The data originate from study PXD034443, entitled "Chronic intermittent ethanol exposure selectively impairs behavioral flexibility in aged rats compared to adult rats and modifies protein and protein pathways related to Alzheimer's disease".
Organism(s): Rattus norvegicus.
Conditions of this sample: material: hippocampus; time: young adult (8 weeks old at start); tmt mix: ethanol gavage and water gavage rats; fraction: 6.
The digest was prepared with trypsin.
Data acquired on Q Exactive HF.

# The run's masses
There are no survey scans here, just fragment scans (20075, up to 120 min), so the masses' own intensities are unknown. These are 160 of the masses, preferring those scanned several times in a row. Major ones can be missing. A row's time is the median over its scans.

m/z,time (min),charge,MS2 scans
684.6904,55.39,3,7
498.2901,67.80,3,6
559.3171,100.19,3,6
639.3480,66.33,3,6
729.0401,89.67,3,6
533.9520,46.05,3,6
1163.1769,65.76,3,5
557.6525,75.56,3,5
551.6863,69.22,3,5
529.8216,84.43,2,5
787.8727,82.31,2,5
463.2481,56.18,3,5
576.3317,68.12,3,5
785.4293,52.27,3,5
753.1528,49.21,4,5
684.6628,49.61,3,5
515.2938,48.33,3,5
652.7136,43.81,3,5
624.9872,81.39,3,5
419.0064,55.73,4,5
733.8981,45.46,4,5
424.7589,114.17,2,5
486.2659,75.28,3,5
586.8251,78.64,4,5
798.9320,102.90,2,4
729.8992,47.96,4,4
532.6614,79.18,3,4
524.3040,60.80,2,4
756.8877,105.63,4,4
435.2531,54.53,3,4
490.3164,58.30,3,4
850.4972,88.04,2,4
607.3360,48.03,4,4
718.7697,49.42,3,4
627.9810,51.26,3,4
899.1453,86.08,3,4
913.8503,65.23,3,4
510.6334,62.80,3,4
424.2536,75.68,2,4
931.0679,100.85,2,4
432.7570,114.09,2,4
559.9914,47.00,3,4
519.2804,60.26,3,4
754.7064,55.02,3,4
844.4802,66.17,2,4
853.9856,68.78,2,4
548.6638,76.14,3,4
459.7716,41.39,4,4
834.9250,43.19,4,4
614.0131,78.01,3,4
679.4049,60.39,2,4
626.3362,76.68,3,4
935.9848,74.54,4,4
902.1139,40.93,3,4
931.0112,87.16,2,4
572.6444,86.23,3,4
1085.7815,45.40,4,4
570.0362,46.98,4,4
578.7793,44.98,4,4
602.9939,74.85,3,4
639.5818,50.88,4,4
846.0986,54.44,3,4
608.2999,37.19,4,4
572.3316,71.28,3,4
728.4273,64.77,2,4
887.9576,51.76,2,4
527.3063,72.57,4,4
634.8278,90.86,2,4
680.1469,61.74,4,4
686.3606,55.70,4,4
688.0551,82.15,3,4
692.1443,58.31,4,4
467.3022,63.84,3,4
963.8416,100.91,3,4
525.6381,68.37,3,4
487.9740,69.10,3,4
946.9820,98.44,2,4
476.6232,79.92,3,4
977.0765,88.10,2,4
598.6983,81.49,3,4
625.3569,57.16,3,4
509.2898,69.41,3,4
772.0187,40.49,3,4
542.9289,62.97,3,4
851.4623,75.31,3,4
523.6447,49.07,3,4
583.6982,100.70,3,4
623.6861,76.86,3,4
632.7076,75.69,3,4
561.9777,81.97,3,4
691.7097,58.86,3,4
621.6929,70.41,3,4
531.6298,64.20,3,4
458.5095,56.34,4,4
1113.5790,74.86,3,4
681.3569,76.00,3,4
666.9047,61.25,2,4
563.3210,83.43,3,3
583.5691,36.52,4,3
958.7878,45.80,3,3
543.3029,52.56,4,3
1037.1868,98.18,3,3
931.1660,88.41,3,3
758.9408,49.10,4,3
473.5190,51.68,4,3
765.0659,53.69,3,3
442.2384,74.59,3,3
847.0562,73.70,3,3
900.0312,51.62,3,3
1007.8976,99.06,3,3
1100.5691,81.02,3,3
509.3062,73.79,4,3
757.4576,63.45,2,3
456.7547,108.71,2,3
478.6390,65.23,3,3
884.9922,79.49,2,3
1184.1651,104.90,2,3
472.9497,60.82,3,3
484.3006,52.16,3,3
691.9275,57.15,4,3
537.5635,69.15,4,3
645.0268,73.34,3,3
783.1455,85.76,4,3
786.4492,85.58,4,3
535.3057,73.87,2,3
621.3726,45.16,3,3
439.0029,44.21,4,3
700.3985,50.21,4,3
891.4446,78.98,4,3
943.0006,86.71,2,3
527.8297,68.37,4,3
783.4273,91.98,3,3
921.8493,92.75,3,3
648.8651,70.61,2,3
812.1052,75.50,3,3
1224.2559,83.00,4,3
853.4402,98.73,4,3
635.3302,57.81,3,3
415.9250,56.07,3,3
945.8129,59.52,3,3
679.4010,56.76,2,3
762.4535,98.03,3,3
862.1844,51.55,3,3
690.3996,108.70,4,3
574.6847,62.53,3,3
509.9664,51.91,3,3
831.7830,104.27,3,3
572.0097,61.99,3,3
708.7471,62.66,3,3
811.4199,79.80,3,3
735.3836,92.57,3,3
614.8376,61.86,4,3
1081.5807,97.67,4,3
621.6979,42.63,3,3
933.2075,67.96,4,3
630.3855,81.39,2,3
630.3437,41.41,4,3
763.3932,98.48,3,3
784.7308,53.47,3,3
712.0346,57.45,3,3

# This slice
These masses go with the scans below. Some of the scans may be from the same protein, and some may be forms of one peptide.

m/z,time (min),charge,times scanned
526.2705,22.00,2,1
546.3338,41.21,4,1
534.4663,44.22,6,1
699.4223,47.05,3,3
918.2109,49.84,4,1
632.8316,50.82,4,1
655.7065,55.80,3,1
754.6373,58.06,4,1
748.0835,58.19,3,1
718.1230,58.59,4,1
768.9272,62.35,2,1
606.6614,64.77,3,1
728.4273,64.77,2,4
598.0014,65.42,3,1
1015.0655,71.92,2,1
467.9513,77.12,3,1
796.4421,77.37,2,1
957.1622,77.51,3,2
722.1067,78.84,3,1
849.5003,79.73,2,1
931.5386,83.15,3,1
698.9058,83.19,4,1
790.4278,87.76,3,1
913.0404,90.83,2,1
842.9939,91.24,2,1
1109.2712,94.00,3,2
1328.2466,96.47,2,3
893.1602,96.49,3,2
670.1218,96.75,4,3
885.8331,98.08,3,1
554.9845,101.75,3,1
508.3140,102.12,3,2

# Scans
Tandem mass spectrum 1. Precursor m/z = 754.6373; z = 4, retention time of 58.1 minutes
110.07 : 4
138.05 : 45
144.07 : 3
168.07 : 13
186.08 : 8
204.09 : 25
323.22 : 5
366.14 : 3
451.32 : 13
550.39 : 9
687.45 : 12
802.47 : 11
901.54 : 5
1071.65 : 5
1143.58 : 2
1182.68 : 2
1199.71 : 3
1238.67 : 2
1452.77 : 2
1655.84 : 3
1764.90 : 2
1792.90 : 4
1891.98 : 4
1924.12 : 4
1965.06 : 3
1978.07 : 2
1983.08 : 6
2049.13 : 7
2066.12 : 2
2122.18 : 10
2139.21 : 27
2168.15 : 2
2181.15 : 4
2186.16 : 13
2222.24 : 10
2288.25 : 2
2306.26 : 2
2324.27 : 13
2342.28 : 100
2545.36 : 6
Assigned peaks: 451.32 y1+, 550.39 y2+, 687.45 y3+, 802.47 y4+, 901.54 y5+, 1071.65 y7+, 1199.71 y8+, 1238.67 b9+, 1452.77 b11+, 1182.68 y8-NH3+, 138.05 ox HexNAc fragment, 144.07 ox HexNAc fragment, 168.07 ox HexNAc-2H2O, 186.08 ox HexNAc-H2O, 204.09 ox HexNAc, 366.14 ox HexHexNAc, 2139.21 Y0+, 2342.28 Y1+, 2545.36 Y2+, 110.07 H immonium
Peptide call: [+304.2071]-TNSSFVQGLVDHVK[+304.2071], glycosylated (about 876 Da of glycan, composition uncertain)
ID confidence: 90%

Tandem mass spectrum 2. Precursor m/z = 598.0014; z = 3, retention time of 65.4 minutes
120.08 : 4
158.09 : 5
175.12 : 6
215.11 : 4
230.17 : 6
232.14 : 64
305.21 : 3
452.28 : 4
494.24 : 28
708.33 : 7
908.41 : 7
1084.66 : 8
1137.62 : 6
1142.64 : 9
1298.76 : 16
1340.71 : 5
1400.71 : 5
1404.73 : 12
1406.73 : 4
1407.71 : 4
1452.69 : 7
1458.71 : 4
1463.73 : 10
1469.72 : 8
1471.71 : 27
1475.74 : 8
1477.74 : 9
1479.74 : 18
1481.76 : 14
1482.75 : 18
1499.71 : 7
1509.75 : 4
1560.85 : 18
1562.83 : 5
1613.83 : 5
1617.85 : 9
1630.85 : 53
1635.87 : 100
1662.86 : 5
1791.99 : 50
Assigned peaks: 175.12 y1+, 232.14 y2+, 494.24 y4+, 708.33 y6+, 908.41 y8+, 1340.71 y9+, 452.28 b1+, 1084.66 b4+, 1298.76 b6+, 1560.85 b8+, 158.09 y1-NH3+, 215.11 y2-NH3+, 1791.99 parent+, 120.08 F immonium, 305.21 whole tag
Peptide call: [+304.2071]-FK[+304.2071]AEVDFDGR
ID confidence: 99%

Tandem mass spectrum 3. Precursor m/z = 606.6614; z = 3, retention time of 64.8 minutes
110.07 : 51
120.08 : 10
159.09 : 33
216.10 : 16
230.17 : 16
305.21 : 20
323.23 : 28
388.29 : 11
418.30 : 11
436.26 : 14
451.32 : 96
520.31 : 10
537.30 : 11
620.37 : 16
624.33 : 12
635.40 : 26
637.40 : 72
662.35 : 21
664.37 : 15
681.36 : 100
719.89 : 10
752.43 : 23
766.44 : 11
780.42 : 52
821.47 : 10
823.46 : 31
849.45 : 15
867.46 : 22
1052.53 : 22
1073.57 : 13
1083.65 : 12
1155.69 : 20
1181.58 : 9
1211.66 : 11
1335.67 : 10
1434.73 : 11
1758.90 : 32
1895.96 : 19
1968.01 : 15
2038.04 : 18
Assigned peaks: 451.32 y1+, 637.40 y2+, 766.44 y3+, 823.46 y4+, 436.26 b1+, 537.30 b2+, 624.33 b3+, 681.36 b4+, 780.42 b5+, 867.46 b6+, 1052.53 b8+, 1181.58 b9+, 620.37 y2-NH3+, 849.45 b6-H2O+, 752.43 a5+, 216.10 internal SQ, 159.09 W immonium, 305.21 whole tag
Peptide call: [+304.2071]-MTSGVSQGEWK[+304.2071]
ID confidence: 99%

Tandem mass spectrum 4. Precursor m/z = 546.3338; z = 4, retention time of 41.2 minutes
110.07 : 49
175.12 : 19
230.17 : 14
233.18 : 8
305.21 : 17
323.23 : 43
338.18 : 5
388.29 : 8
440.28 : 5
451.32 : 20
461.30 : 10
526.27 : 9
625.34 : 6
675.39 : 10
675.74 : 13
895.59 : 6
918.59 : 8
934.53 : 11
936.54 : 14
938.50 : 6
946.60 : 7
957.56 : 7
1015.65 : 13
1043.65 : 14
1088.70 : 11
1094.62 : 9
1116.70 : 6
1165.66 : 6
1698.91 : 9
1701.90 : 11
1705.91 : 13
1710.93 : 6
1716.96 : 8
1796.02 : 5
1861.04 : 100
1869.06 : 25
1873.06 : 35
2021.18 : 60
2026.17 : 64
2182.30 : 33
Assigned peaks: nothing assigned
Peptide call: unidentified

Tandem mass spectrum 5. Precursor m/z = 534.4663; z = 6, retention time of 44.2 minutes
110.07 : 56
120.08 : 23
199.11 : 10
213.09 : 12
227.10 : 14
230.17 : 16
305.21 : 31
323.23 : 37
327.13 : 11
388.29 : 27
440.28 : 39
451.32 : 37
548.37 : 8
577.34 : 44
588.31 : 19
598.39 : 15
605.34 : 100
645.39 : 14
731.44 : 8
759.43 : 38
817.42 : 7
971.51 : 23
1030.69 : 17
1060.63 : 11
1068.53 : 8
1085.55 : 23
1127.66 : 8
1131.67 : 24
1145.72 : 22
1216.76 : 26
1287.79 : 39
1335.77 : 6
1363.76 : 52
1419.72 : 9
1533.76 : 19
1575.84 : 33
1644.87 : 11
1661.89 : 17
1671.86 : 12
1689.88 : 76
Assigned peaks: nothing assigned
Peptide call: unassigned

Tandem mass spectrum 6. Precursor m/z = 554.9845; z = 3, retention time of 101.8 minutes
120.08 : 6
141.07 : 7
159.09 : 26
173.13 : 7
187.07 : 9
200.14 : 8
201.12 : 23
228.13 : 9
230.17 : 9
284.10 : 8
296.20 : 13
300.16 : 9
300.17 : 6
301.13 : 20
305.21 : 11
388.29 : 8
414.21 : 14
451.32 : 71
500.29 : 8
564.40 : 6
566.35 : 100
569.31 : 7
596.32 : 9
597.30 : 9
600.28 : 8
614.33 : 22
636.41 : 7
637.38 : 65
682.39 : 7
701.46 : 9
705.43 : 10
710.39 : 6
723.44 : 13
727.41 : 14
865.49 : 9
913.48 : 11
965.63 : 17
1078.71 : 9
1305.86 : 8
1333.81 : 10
Assigned peaks: 451.32 y1+, 566.35 y2+, 637.38 y3+, 865.49 y5+, 201.12 b2+, 500.29 b4+, 614.33 b5+, 727.41 b6+, 913.48 b8+, 296.20 b3-H2O+, 596.32 b5-H2O+, 597.30 b5-NH3+, 710.39 b6-NH3+, 173.13 a2+, 187.07 internal AD, 200.14 internal NI-CO, 228.13 internal NI, 300.16 internal IAD, 300.17 internal IW, 301.13 internal WN, 414.21 internal IWN, 159.09 W immonium, 305.21 whole tag
Peptide call: LSIWNIADIADK[+304.2071]
ID confidence: 99%

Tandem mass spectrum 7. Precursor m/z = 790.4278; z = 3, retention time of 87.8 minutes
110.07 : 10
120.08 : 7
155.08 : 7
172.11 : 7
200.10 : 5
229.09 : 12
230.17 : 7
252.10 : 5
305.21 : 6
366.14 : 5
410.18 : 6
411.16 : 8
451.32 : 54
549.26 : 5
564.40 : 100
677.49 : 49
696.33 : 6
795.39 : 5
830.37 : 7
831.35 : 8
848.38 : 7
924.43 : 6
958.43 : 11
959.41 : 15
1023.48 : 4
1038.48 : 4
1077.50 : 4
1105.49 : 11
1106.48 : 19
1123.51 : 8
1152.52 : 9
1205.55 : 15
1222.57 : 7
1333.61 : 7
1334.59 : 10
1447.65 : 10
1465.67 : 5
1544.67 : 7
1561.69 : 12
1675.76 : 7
Assigned peaks: 451.32 y1+, 564.40 y2+, 677.49 y3+, 200.10 b2+, 848.38 b8+, 1123.51 b10+, 1222.57 b11+, 1465.67 b13+, 410.18 b5-H2O+, 411.16 b5-NH3+, 830.37 b8-H2O+, 831.35 b8-NH3+, 958.43 b9-H2O+, 959.41 b9-NH3+, 1105.49 b10-H2O+, 1106.48 b10-NH3+, 1205.55 b11-NH3+, 1333.61 b12-H2O+, 1334.59 b12-NH3+, 1447.65 b13-H2O+, 1561.69 b14-H2O+, 1675.76 b15-NH3+, 172.11 a2+, 229.09 internal NN, 549.26 internal PWHQ, 696.33 internal PWHQF, 795.39 internal PWHQFV, 110.07 H immonium, 120.08 F immonium, 305.21 whole tag
Peptide call: QAGGNPWHQFVENNLILK[+304.2071]
ID confidence: 90%

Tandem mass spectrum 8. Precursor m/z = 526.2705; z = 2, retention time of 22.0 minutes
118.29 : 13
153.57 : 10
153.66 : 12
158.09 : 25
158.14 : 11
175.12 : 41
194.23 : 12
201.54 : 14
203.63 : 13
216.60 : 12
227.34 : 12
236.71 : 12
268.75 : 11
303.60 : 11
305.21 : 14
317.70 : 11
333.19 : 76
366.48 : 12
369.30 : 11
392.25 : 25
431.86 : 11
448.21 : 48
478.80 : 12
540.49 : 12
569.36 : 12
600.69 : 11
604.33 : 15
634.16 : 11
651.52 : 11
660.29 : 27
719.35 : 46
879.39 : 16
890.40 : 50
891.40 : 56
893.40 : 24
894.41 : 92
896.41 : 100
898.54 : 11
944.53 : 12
Assigned peaks: 175.12 y1+, 333.19 y3+, 448.21 y4+, 660.29 y6+, 392.25 b1+, 604.33 b3+, 719.35 b4+, 158.09 y1-NH3+, 305.21 whole tag
Peptide call: [+304.2071]-SPDDASR
ID confidence: 90%

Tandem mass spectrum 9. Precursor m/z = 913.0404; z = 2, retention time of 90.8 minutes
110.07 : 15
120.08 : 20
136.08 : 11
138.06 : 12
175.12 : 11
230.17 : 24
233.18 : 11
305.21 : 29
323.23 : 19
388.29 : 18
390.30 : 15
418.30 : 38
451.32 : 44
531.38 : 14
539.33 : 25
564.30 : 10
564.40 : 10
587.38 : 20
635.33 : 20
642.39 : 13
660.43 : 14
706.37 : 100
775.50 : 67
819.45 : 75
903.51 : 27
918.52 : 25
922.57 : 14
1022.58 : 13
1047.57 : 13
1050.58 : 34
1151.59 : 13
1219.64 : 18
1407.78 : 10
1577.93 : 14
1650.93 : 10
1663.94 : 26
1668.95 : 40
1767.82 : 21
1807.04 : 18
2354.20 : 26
Assigned peaks: 451.32 y1+, 564.40 y2+, 775.50 y4+, 922.57 y5+, 1407.78 y9+, 418.30 b1+, 531.38 b2+, 660.43 b3+, 903.51 b5+, 1050.58 b6+, 390.30 a1+, 1022.58 a6+, 120.08 F immonium, 305.21 whole tag
Peptide call: [+304.2071]-IIEENFPNLK[+304.2071]
ID confidence: 60%
Runners-up: [+304.2071]-IIEENFPNIK[+304.2071], probability 35%
The sequence fits with Ile and with Leu.

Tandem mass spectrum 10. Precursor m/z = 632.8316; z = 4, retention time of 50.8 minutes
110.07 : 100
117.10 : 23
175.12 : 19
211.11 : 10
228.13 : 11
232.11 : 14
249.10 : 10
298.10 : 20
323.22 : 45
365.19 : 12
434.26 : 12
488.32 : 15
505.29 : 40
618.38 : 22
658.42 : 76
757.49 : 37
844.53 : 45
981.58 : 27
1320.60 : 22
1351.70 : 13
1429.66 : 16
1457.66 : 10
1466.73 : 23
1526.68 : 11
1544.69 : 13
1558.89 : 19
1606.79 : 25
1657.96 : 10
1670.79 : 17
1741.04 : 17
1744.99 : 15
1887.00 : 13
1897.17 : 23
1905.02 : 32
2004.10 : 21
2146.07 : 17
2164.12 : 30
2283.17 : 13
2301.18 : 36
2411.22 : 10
Assigned peaks: 175.12 y1+, 488.32 y4+, 658.42 y6+, 757.49 y7+, 844.53 y8+, 981.58 y9+, 110.07 H immonium
Peptide call: [+304.2071]-VQHC[+57.0215]VC[+57.0215]SVASDHSVGLLSLR
ID confidence: 90%
Probably mixed in: [+304.2071]-EAINQGM[+15.9949]DEELERDEK[+304.2071] (4+), giving 505.29 b2+, 618.38 b3+, 1351.70 y8+, 1466.73 y9+, 1670.79 y11+

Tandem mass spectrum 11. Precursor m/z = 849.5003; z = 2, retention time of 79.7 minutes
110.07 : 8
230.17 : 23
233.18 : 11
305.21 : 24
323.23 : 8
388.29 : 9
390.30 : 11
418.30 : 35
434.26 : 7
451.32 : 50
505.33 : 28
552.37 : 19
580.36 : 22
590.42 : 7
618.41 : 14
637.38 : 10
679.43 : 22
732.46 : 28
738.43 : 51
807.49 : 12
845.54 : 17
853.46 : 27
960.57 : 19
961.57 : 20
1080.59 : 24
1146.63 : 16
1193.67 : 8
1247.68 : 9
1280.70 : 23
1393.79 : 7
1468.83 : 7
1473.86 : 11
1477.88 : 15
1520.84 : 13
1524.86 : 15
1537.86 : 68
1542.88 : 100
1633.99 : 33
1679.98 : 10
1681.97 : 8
Assigned peaks: 451.32 y1+, 552.37 y2+, 738.43 y4+, 853.46 y5+, 1080.59 y7+, 1193.67 y8+, 1280.70 y9+, 418.30 b1+, 505.33 b2+, 618.41 b3+, 732.46 b4+, 845.54 b5+, 960.57 b6+, 1146.63 b8+, 1247.68 b9+, 390.30 a1+, 590.42 a3+, 305.21 whole tag, 961.57 b6+ isotope
Peptide call: [+304.2071]-LSINIDGETK[+304.2071]
ID confidence: 99%

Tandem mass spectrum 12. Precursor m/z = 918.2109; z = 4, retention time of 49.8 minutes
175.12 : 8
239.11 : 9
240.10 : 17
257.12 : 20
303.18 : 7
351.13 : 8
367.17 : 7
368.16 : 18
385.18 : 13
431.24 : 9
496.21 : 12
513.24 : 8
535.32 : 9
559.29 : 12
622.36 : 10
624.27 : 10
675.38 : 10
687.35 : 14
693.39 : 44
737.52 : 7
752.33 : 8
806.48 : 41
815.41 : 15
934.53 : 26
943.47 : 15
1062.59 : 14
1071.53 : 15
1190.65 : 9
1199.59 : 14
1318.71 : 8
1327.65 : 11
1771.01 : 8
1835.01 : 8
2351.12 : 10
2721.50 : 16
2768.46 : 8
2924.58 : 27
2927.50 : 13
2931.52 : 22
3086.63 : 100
Assigned peaks: 175.12 y1+, 303.18 y2+, 431.24 y3+, 559.29 y4+, 687.35 y5+, 815.41 y6+, 943.47 y7+, 1071.53 y8+, 1199.59 y9+, 1327.65 y10+, 535.32 b2+, 622.36 b3+, 693.39 b4+, 806.48 b5+, 934.53 b6+, 1062.59 b7+, 1190.65 b8+, 1318.71 b9+, 675.38 b4-H2O+, 257.12 internal QQ, 385.18 internal QQQ, 513.24 internal QQQQ
Peptide call: [+304.2071]-MVSALQQQQQQQQQQQQQQQQQQQQQR
ID confidence: 99%

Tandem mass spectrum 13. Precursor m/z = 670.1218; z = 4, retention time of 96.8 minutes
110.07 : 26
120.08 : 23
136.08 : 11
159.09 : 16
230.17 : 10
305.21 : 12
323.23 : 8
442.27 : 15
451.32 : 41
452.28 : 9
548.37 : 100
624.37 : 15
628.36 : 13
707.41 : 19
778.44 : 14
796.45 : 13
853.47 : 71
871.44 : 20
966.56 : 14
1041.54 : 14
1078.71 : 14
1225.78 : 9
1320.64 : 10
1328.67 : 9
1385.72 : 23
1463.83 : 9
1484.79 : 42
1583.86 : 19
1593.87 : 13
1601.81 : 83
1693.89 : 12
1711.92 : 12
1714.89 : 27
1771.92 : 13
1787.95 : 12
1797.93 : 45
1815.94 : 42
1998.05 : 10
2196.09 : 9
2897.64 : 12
Assigned peaks: 451.32 y1+, 548.37 y2+, 1385.72 y10+, 1484.79 y11+, 1583.86 y12+, 1711.92 y13+, 452.28 b1+, 624.37 b3+, 796.45 b5+, 853.47 b6+, 966.56 b7+, 1601.81 b13+, 1714.89 b14+, 1815.94 b15+, 707.41 b4-H2O+, 778.44 b5-H2O+, 1797.93 b15-H2O+, 1998.05 b17-H2O+, 1787.95 a15+, 120.08 F immonium, 305.21 whole tag
Peptide call: [+304.2071]-FTATAGIQVVGDDLTVTNPK[+304.2071] with a sodium ion in place of a proton (+21.982 Da) (unlocalised)
ID confidence: 90%

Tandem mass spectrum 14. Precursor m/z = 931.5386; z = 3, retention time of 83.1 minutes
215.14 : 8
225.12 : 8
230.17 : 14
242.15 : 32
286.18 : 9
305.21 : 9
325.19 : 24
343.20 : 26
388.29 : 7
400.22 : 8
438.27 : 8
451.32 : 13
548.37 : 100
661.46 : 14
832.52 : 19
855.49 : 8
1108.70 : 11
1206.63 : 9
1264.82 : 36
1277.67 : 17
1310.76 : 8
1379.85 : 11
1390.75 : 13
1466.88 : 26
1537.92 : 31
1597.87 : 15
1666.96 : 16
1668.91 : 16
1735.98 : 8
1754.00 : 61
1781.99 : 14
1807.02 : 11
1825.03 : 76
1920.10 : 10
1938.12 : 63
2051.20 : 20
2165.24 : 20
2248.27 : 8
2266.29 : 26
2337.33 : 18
Assigned peaks: 451.32 y1+, 548.37 y2+, 661.46 y3+, 832.52 y5+, 1264.82 y6+, 1379.85 y7+, 1466.88 y8+, 1537.92 y9+, 1666.96 y10+, 1754.00 y11+, 1825.03 y12+, 1938.12 y13+, 2051.20 y14+, 2165.24 y15+, 2266.29 y16+, 2337.33 y17+, 242.15 b2+, 343.20 b3+, 855.49 b8+, 1735.98 y11-H2O+, 1807.02 y12-H2O+, 1920.10 y13-H2O+, 2248.27 y16-H2O+, 225.12 b2-NH3+, 325.19 b3-H2O+, 438.27 b4-H2O+, 215.14 internal TL, 286.18 internal TLA, 400.22 internal LATN, 305.21 whole tag
Peptide call: LQTLATNLLASEASDK[+304.2071]GNLPK[+304.2071]
ID confidence: 99%

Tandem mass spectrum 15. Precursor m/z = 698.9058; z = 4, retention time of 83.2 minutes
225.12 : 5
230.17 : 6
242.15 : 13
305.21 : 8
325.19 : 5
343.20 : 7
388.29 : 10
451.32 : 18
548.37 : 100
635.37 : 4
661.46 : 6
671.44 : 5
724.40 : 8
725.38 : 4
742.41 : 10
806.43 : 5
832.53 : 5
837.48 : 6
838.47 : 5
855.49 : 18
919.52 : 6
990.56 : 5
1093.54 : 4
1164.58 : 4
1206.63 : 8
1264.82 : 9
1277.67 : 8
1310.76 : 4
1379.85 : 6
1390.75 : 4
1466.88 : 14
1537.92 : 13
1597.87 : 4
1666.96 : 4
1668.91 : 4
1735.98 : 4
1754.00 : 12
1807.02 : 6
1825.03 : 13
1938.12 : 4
Same neutral mass as scan 14, in a different charge state and at about the same time. Shared peaks include that scan's y6+, y7+, y8+, y9+, y10+, y11+, y12+ and y13+.
Assigned peaks: 451.32 y1+, 548.37 y2+, 661.46 y3+, 832.53 y5+, 1264.82 y6+, 1379.85 y7+, 1466.88 y8+, 1537.92 y9+, 1666.96 y10+, 1754.00 y11+, 1825.03 y12+, 1938.12 y13+, 242.15 b2+, 343.20 b3+, 742.41 b7+, 855.49 b8+, 1735.98 y11-H2O+, 1807.02 y12-H2O+, 225.12 b2-NH3+, 325.19 b3-H2O+, 724.40 b7-H2O+, 725.38 b7-NH3+, 837.48 b8-H2O+, 838.47 b8-NH3+, 635.37 internal SDK[+304.2071], 305.21 whole tag
Peptide call: LQTLATNLLASEASDK[+304.2071]GNLPK[+304.2071]
ID confidence: 99%

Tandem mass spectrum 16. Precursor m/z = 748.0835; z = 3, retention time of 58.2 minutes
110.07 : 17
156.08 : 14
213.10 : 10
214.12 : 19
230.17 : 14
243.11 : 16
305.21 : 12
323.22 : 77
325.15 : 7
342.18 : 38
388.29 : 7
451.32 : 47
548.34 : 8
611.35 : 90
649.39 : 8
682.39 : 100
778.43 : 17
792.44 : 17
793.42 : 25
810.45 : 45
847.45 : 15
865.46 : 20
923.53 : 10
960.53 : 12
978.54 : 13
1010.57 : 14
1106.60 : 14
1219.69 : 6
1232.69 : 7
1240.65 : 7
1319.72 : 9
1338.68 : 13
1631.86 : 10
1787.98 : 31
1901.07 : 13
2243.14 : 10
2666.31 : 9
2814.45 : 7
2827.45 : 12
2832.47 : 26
Assigned peaks: 451.32 y1+, 611.35 y2+, 682.39 y3+, 810.45 y4+, 923.53 y5+, 1010.57 y6+, 1240.65 y8+, 1232.69 b9+, 1319.72 b10+, 792.44 y4-H2O+, 793.42 y4-NH3+, 243.11 internal NQ, 305.21 whole tag
Peptide call: [+304.2071]-VNQIGSVTESLQAC[+57.0215]K[+304.2071]
ID confidence: 60%
Runners-up: [+304.2071]-VNQIGSVTESIQAC[+57.0215]K[+304.2071], probability 40%
The sequence fits with Ile and with Leu.

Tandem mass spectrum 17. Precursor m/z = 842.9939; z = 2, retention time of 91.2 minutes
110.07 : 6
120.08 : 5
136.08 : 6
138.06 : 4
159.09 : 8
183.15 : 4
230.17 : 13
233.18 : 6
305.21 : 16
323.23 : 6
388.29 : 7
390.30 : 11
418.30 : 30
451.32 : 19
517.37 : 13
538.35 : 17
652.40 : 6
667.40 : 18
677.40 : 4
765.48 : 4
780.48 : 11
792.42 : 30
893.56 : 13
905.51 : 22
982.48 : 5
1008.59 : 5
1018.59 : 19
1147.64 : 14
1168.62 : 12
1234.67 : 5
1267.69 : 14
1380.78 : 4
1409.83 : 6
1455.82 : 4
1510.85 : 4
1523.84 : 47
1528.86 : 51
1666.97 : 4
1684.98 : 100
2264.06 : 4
Assigned peaks: 451.32 y1+, 538.35 y2+, 667.40 y3+, 780.48 y4+, 893.56 y5+, 1008.59 y6+, 1168.62 y7+, 1267.69 y8+, 418.30 b1+, 517.37 b2+, 677.40 b3+, 792.42 b4+, 905.51 b5+, 1018.59 b6+, 1147.64 b7+, 1234.67 b8+, 390.30 a1+, 1684.98 parent+, 305.21 whole tag
Peptide call: [+304.2071]-IVC[+57.0215]DLIESK[+304.2071]
ID confidence: 99%

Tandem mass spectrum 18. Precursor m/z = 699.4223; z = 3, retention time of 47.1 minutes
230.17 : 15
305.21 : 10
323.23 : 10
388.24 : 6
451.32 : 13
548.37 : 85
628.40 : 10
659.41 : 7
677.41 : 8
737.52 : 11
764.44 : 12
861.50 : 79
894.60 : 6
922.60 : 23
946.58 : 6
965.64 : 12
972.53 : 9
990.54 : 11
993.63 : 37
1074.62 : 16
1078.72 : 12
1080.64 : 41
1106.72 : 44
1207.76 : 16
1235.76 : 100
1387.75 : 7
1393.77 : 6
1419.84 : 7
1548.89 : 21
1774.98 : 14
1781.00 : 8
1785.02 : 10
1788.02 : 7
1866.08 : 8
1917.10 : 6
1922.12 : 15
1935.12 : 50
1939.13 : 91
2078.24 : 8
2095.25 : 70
Assigned peaks: 451.32 y1+, 548.37 y2+, 677.41 y3+, 764.44 y4+, 861.50 y5+, 990.54 y6+, 737.52 b1+, 922.60 b3+, 993.63 b4+, 1106.72 b5+, 1235.76 b6+, 1419.84 b8+, 1548.89 b9+, 659.41 y3-H2O+, 972.53 y6-H2O+, 894.60 a3+, 965.64 a4+, 1078.72 a5+, 1207.76 a6+, 305.21 whole tag
Peptide call: [+304.2071]-K[+304.2071]GQALEPSEPK[+304.2071]
ID confidence: 99%

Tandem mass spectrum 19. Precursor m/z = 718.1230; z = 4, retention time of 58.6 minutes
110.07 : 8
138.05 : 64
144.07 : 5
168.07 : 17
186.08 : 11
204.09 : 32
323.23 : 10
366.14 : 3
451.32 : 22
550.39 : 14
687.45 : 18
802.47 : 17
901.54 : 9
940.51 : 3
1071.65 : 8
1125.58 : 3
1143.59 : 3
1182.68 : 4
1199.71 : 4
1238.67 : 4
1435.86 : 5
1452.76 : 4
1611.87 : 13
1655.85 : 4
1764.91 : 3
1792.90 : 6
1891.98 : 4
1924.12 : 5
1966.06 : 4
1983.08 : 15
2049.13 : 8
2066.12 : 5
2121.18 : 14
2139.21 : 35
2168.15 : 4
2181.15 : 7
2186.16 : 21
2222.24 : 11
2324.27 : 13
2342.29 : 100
Assigned peaks: 451.32 y1+, 550.39 y2+, 687.45 y3+, 802.47 y4+, 901.54 y5+, 1071.65 y7+, 1199.71 y8+, 940.51 b6+, 1125.58 b8+, 1238.67 b9+, 1452.76 b11+, 1182.68 y8-NH3+, 138.05 ox HexNAc fragment, 144.07 ox HexNAc fragment, 168.07 ox HexNAc-2H2O, 186.08 ox HexNAc-H2O, 204.09 ox HexNAc, 366.14 ox HexHexNAc, 2139.21 Y0+, 2342.29 Y1+, 110.07 H immonium
Peptide call: [+304.2071]-TN[+730.2644]SSFVQGLVDHVK[+304.2071]
ID confidence: 90%

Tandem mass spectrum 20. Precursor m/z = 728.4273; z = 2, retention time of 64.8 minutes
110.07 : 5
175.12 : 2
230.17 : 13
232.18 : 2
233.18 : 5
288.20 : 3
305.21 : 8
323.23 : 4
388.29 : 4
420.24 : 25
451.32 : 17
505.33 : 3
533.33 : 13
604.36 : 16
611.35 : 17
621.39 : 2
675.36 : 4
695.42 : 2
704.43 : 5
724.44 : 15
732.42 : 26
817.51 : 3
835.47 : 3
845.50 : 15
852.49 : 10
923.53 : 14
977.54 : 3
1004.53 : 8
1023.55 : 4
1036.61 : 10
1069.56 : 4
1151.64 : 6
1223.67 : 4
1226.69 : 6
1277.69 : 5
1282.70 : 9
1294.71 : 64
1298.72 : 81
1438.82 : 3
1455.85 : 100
Assigned peaks: 451.32 y1+, 611.35 y2+, 724.44 y3+, 852.49 y4+, 923.53 y5+, 1036.61 y6+, 420.24 b1+, 533.33 b2+, 604.36 b3+, 732.42 b4+, 845.50 b5+, 835.47 y4-NH3+, 505.33 a2+, 704.43 a4+, 817.51 a5+, 1455.85 parent+, 305.21 whole tag
Peptide call: [+304.2071]-DIAQLC[+57.0215]K[+304.2071]
ID confidence: 99%

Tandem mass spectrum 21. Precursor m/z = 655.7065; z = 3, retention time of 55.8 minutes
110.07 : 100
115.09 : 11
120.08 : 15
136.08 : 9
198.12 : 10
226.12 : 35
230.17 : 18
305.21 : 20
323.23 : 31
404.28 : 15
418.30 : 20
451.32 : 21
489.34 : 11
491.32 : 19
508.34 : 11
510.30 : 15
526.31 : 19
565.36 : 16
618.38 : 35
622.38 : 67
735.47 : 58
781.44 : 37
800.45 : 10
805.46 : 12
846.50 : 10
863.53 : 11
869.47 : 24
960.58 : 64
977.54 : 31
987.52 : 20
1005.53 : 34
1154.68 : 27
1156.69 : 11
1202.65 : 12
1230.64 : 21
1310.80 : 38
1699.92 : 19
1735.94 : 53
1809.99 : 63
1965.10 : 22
Assigned peaks: 451.32 y1+, 508.34 y2+, 565.36 y3+, 622.38 y4+, 735.47 y5+, 863.53 y6+, 960.58 y7+, 418.30 b1+, 489.34 b2+, 618.38 b3+, 781.44 b4+, 1005.53 b6+, 1230.64 b8+, 491.32 y2-NH3+, 846.50 y6-NH3+, 987.52 b6-H2O+, 977.54 a6+, 1202.65 a8+, 1965.10 parent+, 198.12 internal PQ-CO, 226.12 internal PQ, 110.07 H immonium, 136.08 Y immonium, 305.21 whole tag
Peptide call: [+304.2071]-IAEYSHPQLGGGK[+304.2071]
ID confidence: 99%

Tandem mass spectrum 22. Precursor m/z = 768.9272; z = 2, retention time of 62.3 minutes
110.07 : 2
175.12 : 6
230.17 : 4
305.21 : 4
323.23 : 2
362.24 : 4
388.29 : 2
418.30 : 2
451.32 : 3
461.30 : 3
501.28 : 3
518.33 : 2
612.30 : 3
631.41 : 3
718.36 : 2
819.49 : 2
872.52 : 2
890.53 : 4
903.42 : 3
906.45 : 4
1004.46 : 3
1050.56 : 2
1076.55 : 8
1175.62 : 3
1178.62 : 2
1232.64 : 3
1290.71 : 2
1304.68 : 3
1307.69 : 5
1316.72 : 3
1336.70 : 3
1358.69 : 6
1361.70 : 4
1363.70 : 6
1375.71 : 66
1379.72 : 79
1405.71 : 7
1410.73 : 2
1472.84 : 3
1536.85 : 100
Assigned peaks: 175.12 y1+, 718.36 y6+, 906.45 y8+, 1076.55 y10+, 1175.62 y11+, 362.24 b1+, 461.30 b2+, 518.33 b3+, 631.41 b4+, 819.49 b6+, 890.53 b7+, 1050.56 b8+, 1178.62 b9+, 872.52 b7-H2O+, 1536.85 parent+, 305.21 whole tag
Peptide call: [+304.2071]-GVGLSTAC[+57.0215]QLAR
ID confidence: 90%

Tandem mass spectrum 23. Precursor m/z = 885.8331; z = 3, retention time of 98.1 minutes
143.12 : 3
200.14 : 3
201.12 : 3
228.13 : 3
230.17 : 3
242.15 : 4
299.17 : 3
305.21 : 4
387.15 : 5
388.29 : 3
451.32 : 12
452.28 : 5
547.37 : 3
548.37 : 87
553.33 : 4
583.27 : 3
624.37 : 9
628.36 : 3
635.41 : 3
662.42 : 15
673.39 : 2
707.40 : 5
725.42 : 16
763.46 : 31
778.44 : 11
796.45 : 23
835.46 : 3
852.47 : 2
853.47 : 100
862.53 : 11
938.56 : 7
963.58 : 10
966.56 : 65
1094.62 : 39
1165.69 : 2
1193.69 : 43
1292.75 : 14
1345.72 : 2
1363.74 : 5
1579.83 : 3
Relative to scan 13, this peptide measures about 21.98 Da lighter. The peaks in common include that scan's b1+, b3+, b5+, b6+, b7+, y1+ and y2+. Moved by the same mass: that scan's b13+ to 1579.83, y10+ to 1363.74.
Assigned peaks: 451.32 y1+, 548.37 y2+, 662.42 y3+, 763.46 y4+, 862.53 y5+, 963.58 y6+, 1363.74 y10+, 452.28 b1+, 553.33 b2+, 624.37 b3+, 725.42 b4+, 796.45 b5+, 853.47 b6+, 966.56 b7+, 1094.62 b8+, 1193.69 b9+, 1292.75 b10+, 1579.83 b13+, 1345.72 y10-H2O+, 707.40 b4-H2O+, 778.44 b5-H2O+, 835.46 b6-H2O+, 938.56 a7+, 1165.69 a9+, 200.14 internal QV-CO, 201.12 internal TV, 228.13 internal QV, 242.15 internal IQ, 299.17 internal GIQ, 387.15 internal VGDD, 305.21 whole tag
Peptide call: [+304.2071]-FTATAGIQVVGDDLTVTNPK[+304.2071]
ID confidence: 99%

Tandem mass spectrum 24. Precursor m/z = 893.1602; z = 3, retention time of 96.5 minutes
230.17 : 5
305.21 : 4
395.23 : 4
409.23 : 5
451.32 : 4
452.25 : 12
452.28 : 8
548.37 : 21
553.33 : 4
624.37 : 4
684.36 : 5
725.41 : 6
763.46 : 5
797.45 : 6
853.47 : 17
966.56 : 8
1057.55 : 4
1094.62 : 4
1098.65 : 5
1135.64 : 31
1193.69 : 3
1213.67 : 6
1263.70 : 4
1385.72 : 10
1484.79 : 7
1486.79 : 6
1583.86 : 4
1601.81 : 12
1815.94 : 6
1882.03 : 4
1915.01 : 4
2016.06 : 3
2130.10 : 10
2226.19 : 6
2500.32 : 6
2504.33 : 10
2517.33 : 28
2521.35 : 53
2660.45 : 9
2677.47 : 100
The same neutral mass as scan 13, at another charge and at about the same time. Shared peaks include scan 13's b7+, b13+, b15+, y1+, y2+, y10+, y11+ and y12+.
Assigned peaks: 451.32 y1+, 548.37 y2+, 763.46 y4+, 1213.67 y8+, 1385.72 y10+, 1484.79 y11+, 1583.86 y12+, 1882.03 y15+, 2226.19 y19+, 452.28 b1+, 553.33 b2+, 624.37 b3+, 725.41 b4+, 853.47 b6+, 966.56 b7+, 1094.62 b8+, 1193.69 b9+, 1601.81 b13+, 1815.94 b15+, 1915.01 b16+, 2016.06 b17+, 2130.10 b18+, 684.36 y10-H2O++, 2677.47 parent+, 305.21 whole tag
Peptide call: [+304.2071]-FTATAGIQVVGDDLTVTNPK[+304.2071] and a sodium ion in place of a proton (+21.982 Da), position not fixed by the fragments
ID confidence: 90%

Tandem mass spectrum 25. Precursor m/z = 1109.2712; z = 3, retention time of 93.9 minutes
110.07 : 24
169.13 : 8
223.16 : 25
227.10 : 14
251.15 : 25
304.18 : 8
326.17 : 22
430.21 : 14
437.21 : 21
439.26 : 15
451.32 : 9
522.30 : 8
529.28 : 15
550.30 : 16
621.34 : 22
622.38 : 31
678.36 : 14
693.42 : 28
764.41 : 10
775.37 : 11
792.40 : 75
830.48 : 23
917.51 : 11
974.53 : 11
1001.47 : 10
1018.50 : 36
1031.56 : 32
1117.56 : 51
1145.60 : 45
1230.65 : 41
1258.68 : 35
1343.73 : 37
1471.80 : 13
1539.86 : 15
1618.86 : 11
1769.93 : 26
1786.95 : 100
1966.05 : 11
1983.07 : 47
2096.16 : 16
Assigned peaks: 451.32 y1+, 622.38 y3+, 693.42 y4+, 830.48 y5+, 917.51 y6+, 974.53 y7+, 1031.56 y8+, 1145.60 y9+, 1258.68 y10+, 1471.80 y12+, 1618.86 y13+, 1786.95 y15+, 1983.07 y17+, 2096.16 y18+, 251.15 b2+, 437.21 b4+, 550.30 b5+, 621.34 b6+, 678.36 b7+, 792.40 b8+, 1018.50 b10+, 1117.56 b11+, 1230.65 b12+, 1343.73 b13+, 1539.86 b15+, 1769.93 y15-NH3+, 1966.05 y17-NH3+, 304.18 b3-H2O+, 775.37 b8-NH3+, 1001.47 b10-NH3+, 223.16 a2+, 522.30 a5+, 764.41 a8+, 227.10 internal PE, 326.17 internal PEV, 430.21 internal PAFN, 439.26 internal PEVI, 529.28 internal PAFNV, 110.07 H immonium
Peptide call: HIADLAGNPEVILPVPAFNVINGGSHAGNK[+304.2071]
ID confidence: 99%

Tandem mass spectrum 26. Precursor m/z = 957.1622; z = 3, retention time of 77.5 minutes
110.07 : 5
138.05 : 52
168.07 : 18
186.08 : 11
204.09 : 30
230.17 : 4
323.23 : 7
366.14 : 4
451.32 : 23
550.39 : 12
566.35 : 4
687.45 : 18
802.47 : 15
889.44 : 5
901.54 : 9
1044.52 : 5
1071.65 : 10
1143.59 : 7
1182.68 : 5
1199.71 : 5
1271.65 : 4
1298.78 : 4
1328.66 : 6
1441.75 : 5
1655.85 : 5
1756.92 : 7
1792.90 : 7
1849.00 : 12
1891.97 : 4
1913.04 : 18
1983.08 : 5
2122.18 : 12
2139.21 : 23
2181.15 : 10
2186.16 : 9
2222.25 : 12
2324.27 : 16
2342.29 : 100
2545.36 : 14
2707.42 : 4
Assigned peaks: 451.32 y1+, 550.39 y2+, 687.45 y3+, 802.47 y4+, 901.54 y5+, 1071.65 y7+, 1199.71 y8+, 1298.78 y9+, 1182.68 y8-NH3+, 138.05 ox HexNAc fragment, 168.07 ox HexNAc-2H2O, 186.08 ox HexNAc-H2O, 204.09 ox HexNAc, 366.14 ox HexHexNAc, 2139.21 Y0+, 2342.29 Y1+, 2545.36 Y2+, 2707.42 Y3+, 110.07 H immonium
Peptide call: [+304.2071]-TN[+730.2644]SSFVQGLVDHVK[+304.2071]
ID confidence: 90%

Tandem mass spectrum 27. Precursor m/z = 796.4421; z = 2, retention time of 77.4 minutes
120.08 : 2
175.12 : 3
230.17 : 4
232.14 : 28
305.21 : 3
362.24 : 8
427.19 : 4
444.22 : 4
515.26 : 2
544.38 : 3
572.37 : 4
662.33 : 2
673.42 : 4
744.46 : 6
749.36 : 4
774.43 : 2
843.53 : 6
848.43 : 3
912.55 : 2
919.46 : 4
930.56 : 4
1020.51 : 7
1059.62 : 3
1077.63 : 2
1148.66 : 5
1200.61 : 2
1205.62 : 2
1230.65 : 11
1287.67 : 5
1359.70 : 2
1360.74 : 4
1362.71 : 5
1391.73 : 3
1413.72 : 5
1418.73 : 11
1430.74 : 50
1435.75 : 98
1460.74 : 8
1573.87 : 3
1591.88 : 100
Assigned peaks: 175.12 y1+, 232.14 y2+, 444.22 y4+, 515.26 y5+, 662.33 y6+, 749.36 y7+, 848.43 y8+, 919.46 y9+, 1020.51 y10+, 1230.65 y12+, 362.24 b1+, 572.37 b3+, 673.42 b4+, 744.46 b5+, 843.53 b6+, 930.56 b7+, 1077.63 b8+, 1148.66 b9+, 1360.74 b11+, 427.19 y4-NH3+, 912.55 b7-H2O+, 1059.62 b8-H2O+, 544.38 a3+, 1591.88 parent+, 120.08 F immonium, 305.21 whole tag
Peptide call: [+304.2071]-GPITAVSFAPDGR
ID confidence: 99%

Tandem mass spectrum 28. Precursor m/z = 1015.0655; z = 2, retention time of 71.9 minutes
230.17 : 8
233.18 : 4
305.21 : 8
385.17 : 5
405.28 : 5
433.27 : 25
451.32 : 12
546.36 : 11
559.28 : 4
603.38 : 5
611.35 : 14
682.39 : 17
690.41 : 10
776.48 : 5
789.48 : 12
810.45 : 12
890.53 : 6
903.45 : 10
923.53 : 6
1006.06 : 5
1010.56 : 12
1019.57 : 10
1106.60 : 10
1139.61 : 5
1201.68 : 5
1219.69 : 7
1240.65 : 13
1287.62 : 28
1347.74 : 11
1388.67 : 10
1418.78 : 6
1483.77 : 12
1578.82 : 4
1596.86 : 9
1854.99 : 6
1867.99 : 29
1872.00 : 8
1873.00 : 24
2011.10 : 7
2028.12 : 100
Assigned peaks: 451.32 y1+, 611.35 y2+, 682.39 y3+, 810.45 y4+, 923.53 y5+, 1010.56 y6+, 1139.61 y7+, 1240.65 y8+, 1483.77 y11+, 1596.86 y12+, 433.27 b1+, 546.36 b2+, 603.38 b3+, 690.41 b4+, 789.48 b5+, 890.53 b6+, 1019.57 b7+, 1106.60 b8+, 1219.69 b9+, 1347.74 b10+, 1418.78 b11+, 1578.82 b12+, 1201.68 b9-H2O+, 405.28 a1+, 1006.06 parent-H2O++, 305.21 whole tag
Peptide call: [+304.2071]-QIGSVTESLQAC[+57.0215]K[+304.2071]
ID confidence: 65%
Runners-up: [+304.2071]-QIGSVTESIQAC[+57.0215]K[+304.2071], probability 30%
The sequence fits with Ile and with Leu.

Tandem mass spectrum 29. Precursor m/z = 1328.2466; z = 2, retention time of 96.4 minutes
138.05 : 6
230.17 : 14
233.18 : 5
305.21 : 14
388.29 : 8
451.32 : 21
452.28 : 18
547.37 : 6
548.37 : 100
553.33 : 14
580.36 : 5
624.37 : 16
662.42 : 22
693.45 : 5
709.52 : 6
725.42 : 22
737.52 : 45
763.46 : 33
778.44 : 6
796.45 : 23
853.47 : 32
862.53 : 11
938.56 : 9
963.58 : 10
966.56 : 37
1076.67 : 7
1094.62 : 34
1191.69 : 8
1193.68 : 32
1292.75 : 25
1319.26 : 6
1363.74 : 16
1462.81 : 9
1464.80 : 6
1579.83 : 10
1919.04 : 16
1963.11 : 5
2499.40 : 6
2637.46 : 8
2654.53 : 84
The same neutral mass as scan 23, in a different charge state, but 2 min earlier. Recurring here: scan 23's b13+, y1+, y2+, y3+, y4+, y5+, y6+ and y10+.
Assigned peaks: 451.32 y1+, 548.37 y2+, 662.42 y3+, 763.46 y4+, 862.53 y5+, 963.58 y6+, 1076.67 y7+, 1191.69 y8+, 1363.74 y10+, 1462.81 y11+, 452.28 b1+, 553.33 b2+, 624.37 b3+, 725.42 b4+, 796.45 b5+, 853.47 b6+, 966.56 b7+, 1094.62 b8+, 1193.68 b9+, 1292.75 b10+, 1464.80 b12+, 1579.83 b13+, 778.44 b5-H2O+, 938.56 a7+, 305.21 whole tag
Peptide call: [+304.2071]-FTATAGIQVVGDDLTVTNPK[+304.2071]
ID confidence: 99%

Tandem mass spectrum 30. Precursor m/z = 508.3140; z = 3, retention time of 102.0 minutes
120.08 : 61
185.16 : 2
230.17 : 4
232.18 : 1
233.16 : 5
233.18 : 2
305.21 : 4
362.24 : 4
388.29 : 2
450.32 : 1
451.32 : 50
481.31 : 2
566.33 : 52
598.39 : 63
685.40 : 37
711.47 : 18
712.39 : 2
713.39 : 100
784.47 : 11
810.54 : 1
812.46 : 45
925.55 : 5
Assigned peaks: 451.32 y1+, 598.39 y2+, 711.47 y3+, 810.54 y4+, 362.24 b1+, 566.33 b3+, 713.39 b4+, 812.46 b5+, 925.55 b6+, 481.31 a2+, 685.40 a4+, 784.47 a5+, 120.08 F immonium, 305.21 whole tag
Peptide call: [+304.2071]-GFGFVLFK[+304.2071]
ID confidence: 99%

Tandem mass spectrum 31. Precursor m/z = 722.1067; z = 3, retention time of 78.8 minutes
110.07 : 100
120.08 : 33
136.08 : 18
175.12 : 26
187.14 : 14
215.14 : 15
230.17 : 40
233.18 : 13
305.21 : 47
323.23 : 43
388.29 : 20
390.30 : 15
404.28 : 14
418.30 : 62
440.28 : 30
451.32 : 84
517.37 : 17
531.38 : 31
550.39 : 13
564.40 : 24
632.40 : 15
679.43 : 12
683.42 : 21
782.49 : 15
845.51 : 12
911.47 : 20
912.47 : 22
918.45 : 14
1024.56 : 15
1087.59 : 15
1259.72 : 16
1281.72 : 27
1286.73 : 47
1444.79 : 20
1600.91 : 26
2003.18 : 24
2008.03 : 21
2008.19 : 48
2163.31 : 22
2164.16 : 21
Assigned peaks: 451.32 y1+, 564.40 y2+, 679.43 y3+, 1259.72 b5+, 1600.91 b8+, 440.28 a1+, 136.08 Y immonium, 305.21 whole tag
Peptide call: [+304.2071]-YTK[+304.2071]EELLDIK[+304.2071]
ID confidence: 90%

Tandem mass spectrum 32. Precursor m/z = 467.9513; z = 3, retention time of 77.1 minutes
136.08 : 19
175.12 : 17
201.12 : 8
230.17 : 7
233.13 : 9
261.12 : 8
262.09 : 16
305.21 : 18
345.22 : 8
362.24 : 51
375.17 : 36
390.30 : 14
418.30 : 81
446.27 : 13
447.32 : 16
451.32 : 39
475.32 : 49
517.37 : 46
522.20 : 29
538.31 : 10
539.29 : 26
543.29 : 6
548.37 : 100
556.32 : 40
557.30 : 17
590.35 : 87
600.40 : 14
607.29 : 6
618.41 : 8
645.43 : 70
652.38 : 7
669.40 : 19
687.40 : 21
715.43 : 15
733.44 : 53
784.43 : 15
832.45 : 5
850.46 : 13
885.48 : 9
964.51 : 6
Assigned peaks: 175.12 y1+, 345.22 y3+, 556.32 y5+, 669.40 y6+, 784.43 y7+, 885.48 y8+, 418.30 b1+, 517.37 b2+, 618.41 b3+, 733.44 b4+, 538.31 y5-H2O+, 539.29 y5-NH3+, 652.38 y6-NH3+, 600.40 b3-H2O+, 715.43 b4-H2O+, 390.30 a1+, 305.21 whole tag
Peptide call: [+304.2071]-LVTDIQT[-18.0106]AVR
ID confidence: 55%

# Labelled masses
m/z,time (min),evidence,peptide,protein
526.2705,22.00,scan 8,[+304.2071]-SPDDASR,Eno1
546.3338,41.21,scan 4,unknown,-
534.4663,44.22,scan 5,unknown,-
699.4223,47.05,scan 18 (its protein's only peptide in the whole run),[+304.2071]-K[+304.2071]GQALEPSEPK[+304.2071],Nr4a3 (rests on one peptide)
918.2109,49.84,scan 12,[+304.2071]-MVSALQQQQQQQQQQQQQQQQQQQQQR,Tnrc6b
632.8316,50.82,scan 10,[+304.2071]-VQHC[+57.0215]VC[+57.0215]SVASDHSVGLLSLR,Wdr7
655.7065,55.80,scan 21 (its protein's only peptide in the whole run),[+304.2071]-IAEYSHPQLGGGK[+304.2071],Pcdh17 (rests on one peptide)
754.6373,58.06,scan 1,"[+304.2071]-TNSSFVQGLVDHVK[+304.2071], glycosylated (about 876 Da of glycan, composition uncertain)",Psap
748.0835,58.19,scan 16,[+304.2071]-VNQIGSVTESLQAC[+57.0215]K[+304.2071] (I or L uncertain),Eno1 (or a close relative)
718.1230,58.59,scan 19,[+304.2071]-TN[+730.2644]SSFVQGLVDHVK[+304.2071],Psap
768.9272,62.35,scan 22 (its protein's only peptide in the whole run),[+304.2071]-GVGLSTAC[+57.0215]QLAR,Dhrsx (rests on one peptide)
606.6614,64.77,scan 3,[+304.2071]-MTSGVSQGEWK[+304.2071],Tnrc6b
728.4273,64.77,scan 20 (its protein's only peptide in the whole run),[+304.2071]-DIAQLC[+57.0215]K[+304.2071],Rmdn1 (rests on one peptide)
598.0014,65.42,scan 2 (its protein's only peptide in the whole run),[+304.2071]-FK[+304.2071]AEVDFDGR,Slc30a9 (rests on one peptide)
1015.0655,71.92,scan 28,[+304.2071]-QIGSVTESLQAC[+57.0215]K[+304.2071] (I or L uncertain),Eno1 (or a close relative)
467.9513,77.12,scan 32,[+304.2071]-LVTDIQT[-18.0106]AVR (uncertain),"Psap, if the peptide is right"
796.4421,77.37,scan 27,[+304.2071]-GPITAVSFAPDGR,Wdr7
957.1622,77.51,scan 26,[+304.2071]-TN[+730.2644]SSFVQGLVDHVK[+304.2071],Psap
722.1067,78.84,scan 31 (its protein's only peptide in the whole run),[+304.2071]-YTK[+304.2071]EELLDIK[+304.2071],Eif4enif1 (rests on one peptide)
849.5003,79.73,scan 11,[+304.2071]-LSINIDGETK[+304.2071],LINE-1 retrotransposable element ORF1 protein (Q6QI32)
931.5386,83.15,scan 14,LQTLATNLLASEASDK[+304.2071]GNLPK[+304.2071],Wdr7
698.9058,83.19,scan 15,LQTLATNLLASEASDK[+304.2071]GNLPK[+304.2071],Wdr7
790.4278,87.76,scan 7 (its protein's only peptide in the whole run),QAGGNPWHQFVENNLILK[+304.2071],Pdpk1 (rests on one peptide)
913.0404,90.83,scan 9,[+304.2071]-IIEENFPNLK[+304.2071] (I or L uncertain),LINE-1 retrotransposable element ORF1 protein (Q6QI32)
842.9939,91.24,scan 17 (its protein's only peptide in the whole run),[+304.2071]-IVC[+57.0215]DLIESK[+304.2071],Myo1e (rests on one peptide)
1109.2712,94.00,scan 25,HIADLAGNPEVILPVPAFNVINGGSHAGNK[+304.2071],Eno1
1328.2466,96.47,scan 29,[+304.2071]-FTATAGIQVVGDDLTVTNPK[+304.2071],Eno1
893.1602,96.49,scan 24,"[+304.2071]-FTATAGIQVVGDDLTVTNPK[+304.2071], carrying a sodium ion in place of a proton (+21.982 Da) at an undetermined site",Eno1
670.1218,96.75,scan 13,"[+304.2071]-FTATAGIQVVGDDLTVTNPK[+304.2071], carrying a sodium ion in place of a proton (+21.982 Da) at an undetermined site",Eno1
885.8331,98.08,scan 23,[+304.2071]-FTATAGIQVVGDDLTVTNPK[+304.2071],Eno1
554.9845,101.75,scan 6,LSIWNIADIADK[+304.2071],Wdr7
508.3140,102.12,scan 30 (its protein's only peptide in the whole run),[+304.2071]-GFGFVLFK[+304.2071],Hnrnpd (or a close relative) (rests on one peptide)

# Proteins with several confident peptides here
- Scans 3 and 12: 2 peptides of Trinucleotide repeat containing adaptor 6B (Tnrc6b, A0A0G2K6R0). These scans cover residues 538-548 and 1345-1371 of its 1875 residues.
- Scans 6, 10, 14, 15 and 27: 4 peptides of WD repeat-containing protein 7 (Wdr7, Q9ERH3). These scans cover residues 353-364, 529-548, 648-668 and 1393-1405 of its 1488 residues.
- Scans 8, 13, 16, 23, 24, 25, 28 and 29: 5 peptides of Alpha-enolase (Eno1, P04764). These scans cover residues 133-162, 263-269, 307-326 and 344-358 of its 434 residues. 2 of the peptides could also come from a close relative.
- Scans 9 and 11: 2 peptides of LINE-1 retrotransposable element ORF1 protein (Q6QI32). These scans cover residues 483-492 and 588-597 of its 637 residues.